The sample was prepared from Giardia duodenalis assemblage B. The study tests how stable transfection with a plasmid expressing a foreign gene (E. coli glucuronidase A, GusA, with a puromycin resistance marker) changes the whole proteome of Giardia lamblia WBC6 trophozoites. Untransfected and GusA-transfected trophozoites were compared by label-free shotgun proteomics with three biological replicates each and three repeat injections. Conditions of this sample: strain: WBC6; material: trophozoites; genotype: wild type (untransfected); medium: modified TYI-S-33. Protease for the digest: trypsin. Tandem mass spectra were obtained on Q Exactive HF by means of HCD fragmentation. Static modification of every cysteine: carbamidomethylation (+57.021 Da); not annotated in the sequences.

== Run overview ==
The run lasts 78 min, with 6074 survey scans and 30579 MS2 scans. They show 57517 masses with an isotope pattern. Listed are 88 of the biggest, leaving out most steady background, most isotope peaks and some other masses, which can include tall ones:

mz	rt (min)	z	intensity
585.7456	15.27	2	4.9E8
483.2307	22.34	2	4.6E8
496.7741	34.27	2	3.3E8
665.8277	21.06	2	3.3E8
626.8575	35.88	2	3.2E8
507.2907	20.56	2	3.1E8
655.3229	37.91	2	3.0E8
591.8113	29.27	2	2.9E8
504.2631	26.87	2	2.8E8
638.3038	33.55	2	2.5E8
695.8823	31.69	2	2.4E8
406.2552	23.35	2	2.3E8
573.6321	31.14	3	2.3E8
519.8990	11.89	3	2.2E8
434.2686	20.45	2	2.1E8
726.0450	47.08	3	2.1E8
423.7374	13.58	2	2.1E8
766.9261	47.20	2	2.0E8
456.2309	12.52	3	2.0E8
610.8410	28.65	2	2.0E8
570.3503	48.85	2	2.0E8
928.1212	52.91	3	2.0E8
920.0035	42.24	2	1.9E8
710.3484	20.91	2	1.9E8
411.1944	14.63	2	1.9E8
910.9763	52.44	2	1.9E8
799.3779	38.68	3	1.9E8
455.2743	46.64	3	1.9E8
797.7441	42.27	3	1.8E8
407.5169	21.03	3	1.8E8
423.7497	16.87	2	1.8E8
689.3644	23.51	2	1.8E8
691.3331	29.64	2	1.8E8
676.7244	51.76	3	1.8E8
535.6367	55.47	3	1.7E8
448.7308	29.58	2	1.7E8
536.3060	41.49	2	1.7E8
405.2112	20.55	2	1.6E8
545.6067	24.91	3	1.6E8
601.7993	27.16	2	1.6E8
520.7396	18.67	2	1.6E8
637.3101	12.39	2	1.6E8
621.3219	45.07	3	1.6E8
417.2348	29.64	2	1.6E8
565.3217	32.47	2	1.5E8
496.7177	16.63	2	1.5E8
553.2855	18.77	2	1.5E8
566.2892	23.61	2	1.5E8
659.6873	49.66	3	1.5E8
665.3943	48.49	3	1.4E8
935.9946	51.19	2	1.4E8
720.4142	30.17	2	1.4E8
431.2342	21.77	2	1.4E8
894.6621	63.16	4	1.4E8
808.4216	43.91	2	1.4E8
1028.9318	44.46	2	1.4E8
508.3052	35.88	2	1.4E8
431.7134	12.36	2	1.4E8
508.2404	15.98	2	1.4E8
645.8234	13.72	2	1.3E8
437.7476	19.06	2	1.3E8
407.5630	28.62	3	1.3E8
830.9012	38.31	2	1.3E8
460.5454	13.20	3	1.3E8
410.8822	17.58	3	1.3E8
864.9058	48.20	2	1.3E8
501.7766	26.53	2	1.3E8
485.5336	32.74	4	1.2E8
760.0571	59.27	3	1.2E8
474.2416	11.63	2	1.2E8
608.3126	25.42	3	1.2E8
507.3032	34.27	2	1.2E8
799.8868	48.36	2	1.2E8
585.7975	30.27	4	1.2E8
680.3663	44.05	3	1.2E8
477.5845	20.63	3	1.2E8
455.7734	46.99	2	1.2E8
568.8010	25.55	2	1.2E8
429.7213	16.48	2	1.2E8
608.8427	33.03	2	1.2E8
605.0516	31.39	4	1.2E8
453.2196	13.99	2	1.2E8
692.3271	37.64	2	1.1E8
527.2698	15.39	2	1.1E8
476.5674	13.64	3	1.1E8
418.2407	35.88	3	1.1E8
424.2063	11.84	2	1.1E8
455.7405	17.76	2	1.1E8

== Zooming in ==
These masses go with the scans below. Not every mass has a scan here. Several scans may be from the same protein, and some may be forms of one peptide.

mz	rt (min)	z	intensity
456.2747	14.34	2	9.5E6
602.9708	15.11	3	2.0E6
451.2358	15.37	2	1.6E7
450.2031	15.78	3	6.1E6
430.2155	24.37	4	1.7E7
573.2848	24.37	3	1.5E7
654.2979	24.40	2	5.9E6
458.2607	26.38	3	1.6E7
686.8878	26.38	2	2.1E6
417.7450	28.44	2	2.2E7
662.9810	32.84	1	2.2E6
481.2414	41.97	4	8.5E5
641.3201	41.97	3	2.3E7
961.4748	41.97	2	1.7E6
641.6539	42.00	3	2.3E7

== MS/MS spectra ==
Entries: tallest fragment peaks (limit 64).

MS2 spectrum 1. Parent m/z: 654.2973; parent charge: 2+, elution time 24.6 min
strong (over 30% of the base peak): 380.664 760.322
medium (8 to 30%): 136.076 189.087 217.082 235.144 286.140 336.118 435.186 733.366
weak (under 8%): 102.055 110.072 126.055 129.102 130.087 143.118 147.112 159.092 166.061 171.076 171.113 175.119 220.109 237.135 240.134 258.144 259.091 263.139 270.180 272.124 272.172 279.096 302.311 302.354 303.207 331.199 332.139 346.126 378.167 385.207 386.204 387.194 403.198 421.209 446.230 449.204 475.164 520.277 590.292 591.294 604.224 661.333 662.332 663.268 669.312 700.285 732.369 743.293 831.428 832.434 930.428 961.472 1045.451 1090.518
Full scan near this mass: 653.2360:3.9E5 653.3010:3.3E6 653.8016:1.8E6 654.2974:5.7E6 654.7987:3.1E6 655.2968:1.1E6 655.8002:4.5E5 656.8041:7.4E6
Peak identities:
| m/z | ion |
|---|---|
| 136.08 | immonium Y |
| 143.12 | internal-GI-CO |
| 171.11 | internal-GI |
| 175.12 | y1 |
| 235.14 | a2 |
| 263.14 | b2 |
| 279.10 | internal-YD |
| 286.14 | internal-DGI |
| 332.14 | y5++ |
| 336.12 | internal-YDG |
| 378.17 | b3 |
| 380.66 | y6++ |
| 435.19 | b4 |
| 449.20 | internal-YDGI |
| 663.27 | y5 |
| 743.29 | y6-NH3 |
| 760.32 | y6 |
| 930.43 | y8 |
| 1045.45 | y9 |
Call: VYDGIPPCCAR
Assignment confidence: 99%
Runners-up: nothing close
Source protein: LSU ribosomal protein L13P/L13a (QR46_1349, A0A132NX02)
Probably mixed in: SEEEVAAWQEK (2+, m/z 653.30): y1 147.11, b2 217.08, b3 346.13, b4 475.16, y4 590.29, y5 661.33, y6 732.37

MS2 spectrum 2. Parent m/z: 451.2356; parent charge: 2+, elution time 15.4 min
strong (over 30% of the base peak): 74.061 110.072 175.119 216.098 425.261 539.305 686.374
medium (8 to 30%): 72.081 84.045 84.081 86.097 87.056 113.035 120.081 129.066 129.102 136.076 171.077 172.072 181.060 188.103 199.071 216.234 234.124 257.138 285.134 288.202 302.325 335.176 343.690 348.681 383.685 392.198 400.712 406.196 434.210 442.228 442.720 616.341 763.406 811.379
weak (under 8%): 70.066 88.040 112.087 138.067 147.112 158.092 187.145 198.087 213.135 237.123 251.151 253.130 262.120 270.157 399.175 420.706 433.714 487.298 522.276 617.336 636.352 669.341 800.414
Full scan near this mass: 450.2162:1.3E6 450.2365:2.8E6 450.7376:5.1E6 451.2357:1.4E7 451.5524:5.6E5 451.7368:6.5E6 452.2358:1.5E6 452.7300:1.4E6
Peak identities:
| m/z | ion |
|---|---|
| 74.06 | a1 |
| 86.10 | immonium L/I |
| 87.06 | immonium N |
| 110.07 | immonium H |
| 112.09 | immonium R-NH3 |
| 120.08 | immonium F |
| 158.09 | y1-NH3 |
| 175.12 | y1 |
| 188.10 | a2 |
| 198.09 | b2-H2O |
| 199.07 | b2-NH3 |
| 216.10 | b2 |
| 234.12 | internal-NF-CO |
| 251.15 | internal-HL |
| 262.12 | internal-NF |
| 270.16 | y4++ |
| 288.20 | y2 |
| 343.69 | y5++ |
| 392.20 | y6-NH3++ |
| 399.18 | internal-FNH |
| 400.71 | y6++ |
| 425.26 | y3 |
| 442.23 | parent-H2O++ |
| 442.72 | parent-NH3++ |
| 522.28 | y4-NH3 |
| 539.31 | y4 |
| 669.34 | y5-NH3 |
| 686.37 | y5 |
| 800.41 | y6 |
Call: TNFNHLR
Assignment confidence: 99%
Runners-up: nothing close
Source protein: LSU ribosomal protein L13P/L13a (QR46_1349, A0A132NX02)

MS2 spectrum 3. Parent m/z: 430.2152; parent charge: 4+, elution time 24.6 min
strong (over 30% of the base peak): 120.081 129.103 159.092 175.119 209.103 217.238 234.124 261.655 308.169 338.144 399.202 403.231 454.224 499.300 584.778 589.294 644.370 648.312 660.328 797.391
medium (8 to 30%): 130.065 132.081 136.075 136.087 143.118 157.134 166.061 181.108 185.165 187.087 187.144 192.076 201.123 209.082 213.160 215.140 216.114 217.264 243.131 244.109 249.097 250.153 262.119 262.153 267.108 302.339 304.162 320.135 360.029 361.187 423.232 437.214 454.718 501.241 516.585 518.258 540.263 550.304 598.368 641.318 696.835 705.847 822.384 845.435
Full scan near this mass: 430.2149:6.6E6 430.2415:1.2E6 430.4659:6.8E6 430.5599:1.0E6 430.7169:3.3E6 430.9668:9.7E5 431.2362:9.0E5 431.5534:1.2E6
Peak identities:
| m/z | ion |
|---|---|
| 143.12 | a2 |
| 159.09 | immonium W |
| 175.12 | y1 |
| 181.11 | internal-AH-CO |
| 209.10 | internal-AH |
| 216.11 | internal-GW-CO |
| 244.11 | internal-GW |
| 249.10 | internal-HE-H2O |
| 267.11 | internal-HE |
| 304.16 | y2 |
| 308.17 | b3 |
| 320.14 | internal-AHE-H2O |
| 338.14 | internal-AHE |
| 399.20 | y7++ |
| 403.23 | y3 |
| 437.21 | b4 |
| 454.22 | y8-H2O++ |
| 454.72 | y8-NH3++ |
| 516.59 | y13+++ |
| 518.26 | y4 |
| 540.26 | y14+++ |
| 550.30 | b5 |
| 584.78 | y10++ |
| 589.29 | y5 |
| 641.32 | y11++ |
| 660.33 | y6 |
| 696.84 | y12-H2O++ |
| 705.85 | y12++ |
| 797.39 | y7 |
Call: VAHEIGWQHAADVER
Assignment confidence: 99%
Runners-up: nothing close
Source protein: LSU ribosomal protein L13P/L13a (QR46_1349, A0A132NX02)

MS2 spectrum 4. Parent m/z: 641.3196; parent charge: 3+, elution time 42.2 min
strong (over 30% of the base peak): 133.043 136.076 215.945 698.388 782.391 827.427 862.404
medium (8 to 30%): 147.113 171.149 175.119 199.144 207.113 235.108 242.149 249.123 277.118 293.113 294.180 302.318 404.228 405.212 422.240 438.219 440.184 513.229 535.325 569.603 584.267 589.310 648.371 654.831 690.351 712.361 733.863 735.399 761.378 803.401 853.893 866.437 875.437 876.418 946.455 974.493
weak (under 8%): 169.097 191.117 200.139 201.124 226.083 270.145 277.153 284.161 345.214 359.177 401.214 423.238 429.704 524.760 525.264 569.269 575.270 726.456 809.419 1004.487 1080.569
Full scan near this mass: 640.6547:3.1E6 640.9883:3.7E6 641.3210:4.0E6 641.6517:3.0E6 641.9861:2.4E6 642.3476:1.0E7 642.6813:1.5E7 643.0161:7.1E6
Peak identities:
| m/z | ion |
|---|---|
| 133.04 | immonium C(cam) |
| 136.08 | immonium Y |
| 171.15 | a2 |
| 175.12 | y1 |
| 199.14 | b2 |
| 359.18 | b3 |
| 401.21 | y3 |
| 438.22 | b4-H2O |
| 575.27 | y14+++ |
| 589.31 | y9++ |
| 654.83 | y10++ |
| 690.35 | y11++ |
| 733.86 | y12++ |
| 761.38 | b13++ |
| 782.39 | y13++ |
| 853.89 | y14-NH3++ |
| 862.40 | y14++ |
Call: VVCPSAMAYLCLRPER
Assignment confidence: 99%
Runners-up: nothing close
Source protein: LSU ribosomal protein L13P/L13a (QR46_1349, A0A132NX02)

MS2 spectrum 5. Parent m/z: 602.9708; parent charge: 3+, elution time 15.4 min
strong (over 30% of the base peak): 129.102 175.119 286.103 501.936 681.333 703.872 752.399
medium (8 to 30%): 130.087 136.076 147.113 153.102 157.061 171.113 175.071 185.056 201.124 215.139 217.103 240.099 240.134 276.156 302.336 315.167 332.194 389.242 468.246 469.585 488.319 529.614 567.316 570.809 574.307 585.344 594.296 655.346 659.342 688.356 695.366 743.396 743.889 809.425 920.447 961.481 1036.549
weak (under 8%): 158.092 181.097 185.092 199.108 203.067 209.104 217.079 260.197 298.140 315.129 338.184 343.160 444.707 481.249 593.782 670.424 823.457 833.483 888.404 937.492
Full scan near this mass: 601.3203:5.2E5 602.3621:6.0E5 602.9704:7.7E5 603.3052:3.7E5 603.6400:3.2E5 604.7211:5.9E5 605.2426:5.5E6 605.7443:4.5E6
Peak identities:
| m/z | ion |
|---|---|
| 129.10 | y1-H2O |
| 130.09 | y1-NH3 |
| 147.11 | y1 |
| 175.07 | a2 |
| 185.06 | b2-H2O |
| 203.07 | b2 |
| 286.10 | b3-H2O |
| 315.17 | y3-NH3 |
| 332.19 | y3 |
| 468.25 | internal-PPSSV |
| 501.94 | y14+++ |
| 567.32 | internal-PPSSVV |
| 655.35 | y12++ |
| 681.33 | y6 |
| 695.37 | y13-NH3++ |
| 703.87 | y13++ |
| 743.40 | y14-H2O++ |
| 743.89 | y14-NH3++ |
| 752.40 | y14++ |
| 809.43 | y7 |
| 920.45 | y8-NH3 |
| 937.49 | y8 |
| 1036.55 | y9 |
Call: DSTPPSSVVQKPHDGQK
Assignment confidence: 99%
Runners-up: nothing close

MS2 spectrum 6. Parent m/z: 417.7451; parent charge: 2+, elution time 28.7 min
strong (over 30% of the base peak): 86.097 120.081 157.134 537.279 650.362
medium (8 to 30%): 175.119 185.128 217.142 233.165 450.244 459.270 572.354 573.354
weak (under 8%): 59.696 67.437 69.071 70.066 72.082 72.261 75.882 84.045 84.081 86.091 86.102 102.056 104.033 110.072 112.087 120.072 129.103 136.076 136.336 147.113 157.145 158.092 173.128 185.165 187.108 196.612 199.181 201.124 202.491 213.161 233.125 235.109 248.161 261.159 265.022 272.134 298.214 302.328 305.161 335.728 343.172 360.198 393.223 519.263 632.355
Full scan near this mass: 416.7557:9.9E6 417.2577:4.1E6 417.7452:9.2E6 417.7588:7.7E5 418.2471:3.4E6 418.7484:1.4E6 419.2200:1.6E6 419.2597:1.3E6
Peak identities:
| m/z | ion |
|---|---|
| 86.10 | immonium L/I |
| 112.09 | immonium R-NH3 |
| 120.08 | immonium F |
| 157.13 | a2 |
| 158.09 | y1-NH3 |
| 173.13 | internal-IS-CO |
| 175.12 | y1 |
| 185.13 | b2 |
| 201.12 | internal-IS |
| 298.21 | b3 |
| 305.16 | y2-NH3 |
| 393.22 | y3 |
| 450.24 | y4 |
| 519.26 | y5-H2O |
| 537.28 | y5 |
| 632.36 | y6-H2O |
| 650.36 | y6 |
Call: AIISGAFR
Assignment confidence: 99%
Runners-up: nothing close
Source protein: LSU ribosomal protein L13P/L13a (QR46_1349, A0A132NX02)

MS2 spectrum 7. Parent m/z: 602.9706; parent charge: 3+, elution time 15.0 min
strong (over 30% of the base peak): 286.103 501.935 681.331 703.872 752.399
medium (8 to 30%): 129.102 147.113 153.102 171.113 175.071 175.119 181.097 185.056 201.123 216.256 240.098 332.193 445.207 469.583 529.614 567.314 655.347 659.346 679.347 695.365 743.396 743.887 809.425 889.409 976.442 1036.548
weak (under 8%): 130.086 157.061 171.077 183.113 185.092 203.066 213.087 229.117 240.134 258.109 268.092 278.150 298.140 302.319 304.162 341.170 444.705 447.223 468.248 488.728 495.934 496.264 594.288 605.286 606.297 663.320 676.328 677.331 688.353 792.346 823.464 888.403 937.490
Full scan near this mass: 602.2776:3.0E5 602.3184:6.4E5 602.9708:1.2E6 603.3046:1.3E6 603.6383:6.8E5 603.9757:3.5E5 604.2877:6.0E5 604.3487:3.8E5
The same precursor as scan 5 and at about the same time. Recurring here: scan 5's y6, y7, y8, y9, y12++, y13++, y14++ and y14+++.
Peak identities:
| m/z | ion |
|---|---|
| 129.10 | y1-H2O |
| 130.09 | y1-NH3 |
| 147.11 | y1 |
| 175.07 | a2 |
| 185.06 | b2-H2O |
| 185.09 | internal-PS |
| 203.07 | b2 |
| 286.10 | b3-H2O |
| 332.19 | y3 |
| 341.17 | y6++ |
| 447.22 | y4 |
| 468.25 | internal-PPSSV |
| 501.94 | y14+++ |
| 567.31 | internal-PPSSVV |
| 655.35 | y12++ |
| 663.32 | y6-H2O |
| 681.33 | y6 |
| 695.37 | y13-NH3++ |
| 703.87 | y13++ |
| 743.40 | y14-H2O++ |
| 743.89 | y14-NH3++ |
| 752.40 | y14++ |
| 809.43 | y7 |
| 937.49 | y8 |
| 1036.55 | y9 |
Call: DSTPPSSVVQKPHDGQK
Assignment confidence: 99%
Runners-up: nothing close

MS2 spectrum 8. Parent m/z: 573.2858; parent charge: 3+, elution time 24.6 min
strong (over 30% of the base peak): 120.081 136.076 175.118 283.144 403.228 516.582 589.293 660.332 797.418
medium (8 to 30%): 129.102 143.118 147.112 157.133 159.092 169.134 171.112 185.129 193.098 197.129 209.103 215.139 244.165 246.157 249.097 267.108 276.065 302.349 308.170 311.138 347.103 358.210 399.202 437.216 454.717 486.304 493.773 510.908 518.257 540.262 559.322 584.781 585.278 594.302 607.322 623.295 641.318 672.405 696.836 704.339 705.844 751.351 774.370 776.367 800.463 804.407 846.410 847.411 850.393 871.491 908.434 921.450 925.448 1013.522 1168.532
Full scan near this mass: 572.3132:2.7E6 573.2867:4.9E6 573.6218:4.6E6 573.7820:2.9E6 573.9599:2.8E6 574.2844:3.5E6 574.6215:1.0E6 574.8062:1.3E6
Same neutral mass as scan 3, at another charge and at about the same time. The peaks in common include that scan's y5, y6, y7++, y10++, y11++, y12++, y13+++ and y14+++.
Peak identities:
| m/z | ion |
|---|---|
| 143.12 | a2 |
| 159.09 | immonium W |
| 171.11 | b2 |
| 175.12 | y1 |
| 308.17 | b3 |
| 399.20 | y7++ |
| 403.23 | y3 |
| 437.22 | b4 |
| 454.72 | y8-NH3++ |
| 516.58 | y13+++ |
| 518.26 | y4 |
| 540.26 | y14+++ |
| 584.78 | y10++ |
| 585.28 | y10++ isotope |
| 589.29 | y5 |
| 607.32 | b6 |
| 641.32 | y11++ |
| 660.33 | y6 |
| 696.84 | y12-H2O++ |
| 705.84 | y12++ |
| 774.37 | y13++ |
| 908.43 | y8-NH3 |
| 921.45 | b8 |
| 925.45 | y8 |
| 1168.53 | y10 |
Call: VAHEIGWQHAADVER
Assignment confidence: 99%
Runners-up: nothing close
Source protein: LSU ribosomal protein L13P/L13a (QR46_1349, A0A132NX02)

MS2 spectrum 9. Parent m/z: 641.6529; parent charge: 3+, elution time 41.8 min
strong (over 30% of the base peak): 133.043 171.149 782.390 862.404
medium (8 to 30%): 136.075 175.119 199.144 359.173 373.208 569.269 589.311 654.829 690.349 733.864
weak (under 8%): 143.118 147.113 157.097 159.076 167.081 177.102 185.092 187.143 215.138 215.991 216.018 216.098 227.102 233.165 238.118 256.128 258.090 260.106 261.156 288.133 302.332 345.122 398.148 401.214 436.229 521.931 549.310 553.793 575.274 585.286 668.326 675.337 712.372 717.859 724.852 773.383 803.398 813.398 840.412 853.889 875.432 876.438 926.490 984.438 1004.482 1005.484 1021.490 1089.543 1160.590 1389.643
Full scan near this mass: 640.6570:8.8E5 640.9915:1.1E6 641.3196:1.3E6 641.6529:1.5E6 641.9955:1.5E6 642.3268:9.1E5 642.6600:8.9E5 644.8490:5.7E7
Peak identities:
| m/z | ion |
|---|---|
| 133.04 | immonium C(cam) |
| 136.08 | immonium Y |
| 157.10 | internal-PS-CO |
| 159.08 | internal-SA |
| 167.08 | internal-PS-H2O |
| 171.15 | a2 |
| 175.12 | y1 |
| 185.09 | internal-PS |
| 199.14 | b2 |
| 227.10 | internal-PE |
| 238.12 | internal-PSA-H2O |
| 256.13 | internal-PSA |
| 258.09 | internal-CP |
| 260.11 | internal-VC |
| 345.12 | internal-CPS |
| 359.17 | b3 |
| 401.21 | y3 |
| 521.93 | y13+++ |
| 553.79 | y8++ |
| 575.27 | y14+++ |
| 589.31 | y9++ |
| 654.83 | y10++ |
| 690.35 | y11++ |
| 724.85 | y12-H2O++ |
| 733.86 | y12++ |
| 773.38 | y13-H2O++ |
| 782.39 | y13++ |
| 813.40 | y6-NH3 |
| 853.89 | y14-NH3++ |
| 862.40 | y14++ |
| 926.49 | y7-NH3 |
| 1089.54 | y8-NH3 |
| 1160.59 | y9-NH3 |
Call: VVCPSAMAYLCLRPER selected as M+1
Assignment confidence: 99%
Runners-up: nothing close
Source protein: LSU ribosomal protein L13P/L13a (QR46_1349, A0A132NX02)

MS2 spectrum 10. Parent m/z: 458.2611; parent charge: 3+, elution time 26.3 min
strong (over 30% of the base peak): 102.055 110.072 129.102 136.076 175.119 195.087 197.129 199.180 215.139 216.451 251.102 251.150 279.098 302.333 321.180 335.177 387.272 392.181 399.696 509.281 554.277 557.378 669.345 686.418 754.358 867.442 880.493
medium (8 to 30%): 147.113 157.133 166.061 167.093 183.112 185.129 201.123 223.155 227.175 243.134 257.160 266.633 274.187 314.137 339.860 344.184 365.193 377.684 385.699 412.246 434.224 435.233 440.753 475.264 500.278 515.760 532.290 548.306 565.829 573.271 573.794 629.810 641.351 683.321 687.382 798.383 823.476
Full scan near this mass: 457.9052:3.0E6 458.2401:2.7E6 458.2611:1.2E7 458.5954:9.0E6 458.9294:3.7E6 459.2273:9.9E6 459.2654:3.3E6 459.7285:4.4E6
Peak identities:
| m/z | ion |
|---|---|
| 102.06 | a1 |
| 110.07 | immonium H |
| 157.13 | internal-AL-CO |
| 167.09 | internal-HG-CO |
| 175.12 | y1 |
| 185.13 | internal-AL |
| 195.09 | internal-HG |
| 199.18 | internal-LL-CO |
| 215.14 | a2 |
| 223.16 | internal-LH-CO |
| 227.18 | internal-LL |
| 243.13 | b2 |
| 251.15 | internal-LH |
| 257.16 | y2-NH3 |
| 274.19 | y2 |
| 335.18 | b6-H2O++ |
| 339.86 | y9+++ |
| 344.18 | b6++ |
| 387.27 | y3 |
| 399.70 | b7-H2O++ |
| 412.25 | y7++ |
| 440.75 | y8++ |
| 475.26 | b4-H2O |
| 500.28 | y9-H2O++ |
| 509.28 | y9++ |
| 532.29 | b5-H2O |
| 557.38 | y5 |
| 565.83 | y10++ |
| 669.35 | b6-H2O |
| 686.42 | y6 |
| 798.38 | b7-H2O |
| 823.48 | y7 |
| 880.49 | y8 |
Call: ELLHGHEVALVR
Assignment confidence: 99%
Runners-up: nothing close
Source protein: LSU ribosomal protein L13P/L13a (QR46_1349, A0A132NX02)

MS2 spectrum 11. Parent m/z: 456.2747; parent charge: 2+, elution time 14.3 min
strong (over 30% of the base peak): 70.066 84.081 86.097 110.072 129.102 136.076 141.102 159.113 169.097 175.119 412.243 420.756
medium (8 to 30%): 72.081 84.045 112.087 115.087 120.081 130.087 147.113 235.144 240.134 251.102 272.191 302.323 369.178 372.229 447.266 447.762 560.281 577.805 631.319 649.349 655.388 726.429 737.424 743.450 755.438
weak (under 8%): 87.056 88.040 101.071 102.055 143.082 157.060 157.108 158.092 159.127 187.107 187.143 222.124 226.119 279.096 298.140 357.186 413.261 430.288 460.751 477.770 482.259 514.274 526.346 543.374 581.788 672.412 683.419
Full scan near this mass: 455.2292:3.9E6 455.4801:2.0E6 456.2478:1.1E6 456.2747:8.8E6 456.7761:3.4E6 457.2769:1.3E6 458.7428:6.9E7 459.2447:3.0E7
Peak identities:
| m/z | ion |
|---|---|
| 70.07 | immonium P |
| 72.08 | immonium V |
| 84.05 | immonium E-H2O |
| 86.10 | immonium L/I |
| 102.06 | immonium E |
| 112.09 | immonium R-NH3 |
| 141.10 | a2 |
| 157.11 | y1-H2O |
| 158.09 | y1-NH3 |
| 169.10 | b2 |
| 175.12 | y1 |
| 222.12 | b3-H2O |
| 240.13 | b3 |
| 272.19 | y4++ |
| 298.14 | internal-PAE |
| 369.18 | b4 |
| 372.23 | y6++ |
| 412.24 | y7-NH3++ |
| 413.26 | y3-NH3 |
| 420.76 | y7++ |
| 430.29 | y3 |
| 447.27 | parent-H2O++ |
| 447.76 | parent-NH3++ |
| 482.26 | b5 |
| 526.35 | y4-NH3 |
| 543.37 | y4 |
| 655.39 | y5-NH3 |
| 672.41 | y5 |
| 726.43 | y6-NH3 |
| 737.42 | b7 |
| 743.45 | y6 |
Call: APAEIVRR
Assignment confidence: 99%
Runners-up: nothing close
Source protein: LSU ribosomal protein L13P/L13a (QR46_1349, A0A132NX02)

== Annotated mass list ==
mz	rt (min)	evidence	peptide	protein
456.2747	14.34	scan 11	APAEIVRR	LSU ribosomal protein L13P/L13a (A0A132NX02)
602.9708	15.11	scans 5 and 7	DSTPPSSVVQKPHDGQK	-
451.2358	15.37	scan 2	TNFNHLR	LSU ribosomal protein L13P/L13a (A0A132NX02)
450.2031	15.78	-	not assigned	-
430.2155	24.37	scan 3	VAHEIGWQHAADVER	LSU ribosomal protein L13P/L13a (A0A132NX02)
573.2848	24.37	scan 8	VAHEIGWQHAADVER	LSU ribosomal protein L13P/L13a (A0A132NX02)
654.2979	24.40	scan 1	VYDGIPPCCAR	LSU ribosomal protein L13P/L13a (A0A132NX02)
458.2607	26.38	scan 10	ELLHGHEVALVR	LSU ribosomal protein L13P/L13a (A0A132NX02)
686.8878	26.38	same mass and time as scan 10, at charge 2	ELLHGHEVALVR	LSU ribosomal protein L13P/L13a (A0A132NX02)
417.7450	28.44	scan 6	AIISGAFR	LSU ribosomal protein L13P/L13a (A0A132NX02)
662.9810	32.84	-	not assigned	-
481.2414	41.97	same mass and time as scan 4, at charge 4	VVCPSAMAYLCLRPER	LSU ribosomal protein L13P/L13a (A0A132NX02)
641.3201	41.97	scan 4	VVCPSAMAYLCLRPER	LSU ribosomal protein L13P/L13a (A0A132NX02)
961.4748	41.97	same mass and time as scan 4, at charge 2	VVCPSAMAYLCLRPER	LSU ribosomal protein L13P/L13a (A0A132NX02)
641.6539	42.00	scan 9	VVCPSAMAYLCLRPER selected as M+1	LSU ribosomal protein L13P/L13a (A0A132NX02)

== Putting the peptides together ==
- Scans 1, 2, 3, 4, 6, 8, 9, 10 and 11: 7 peptides of LSU ribosomal protein L13P/L13a (QR46_1349, A0A132NX02). These scans cover residues 23-34, 38-45, 59-65, 72-79, 101-111, 115-130 and 138-152 of its 197 residues.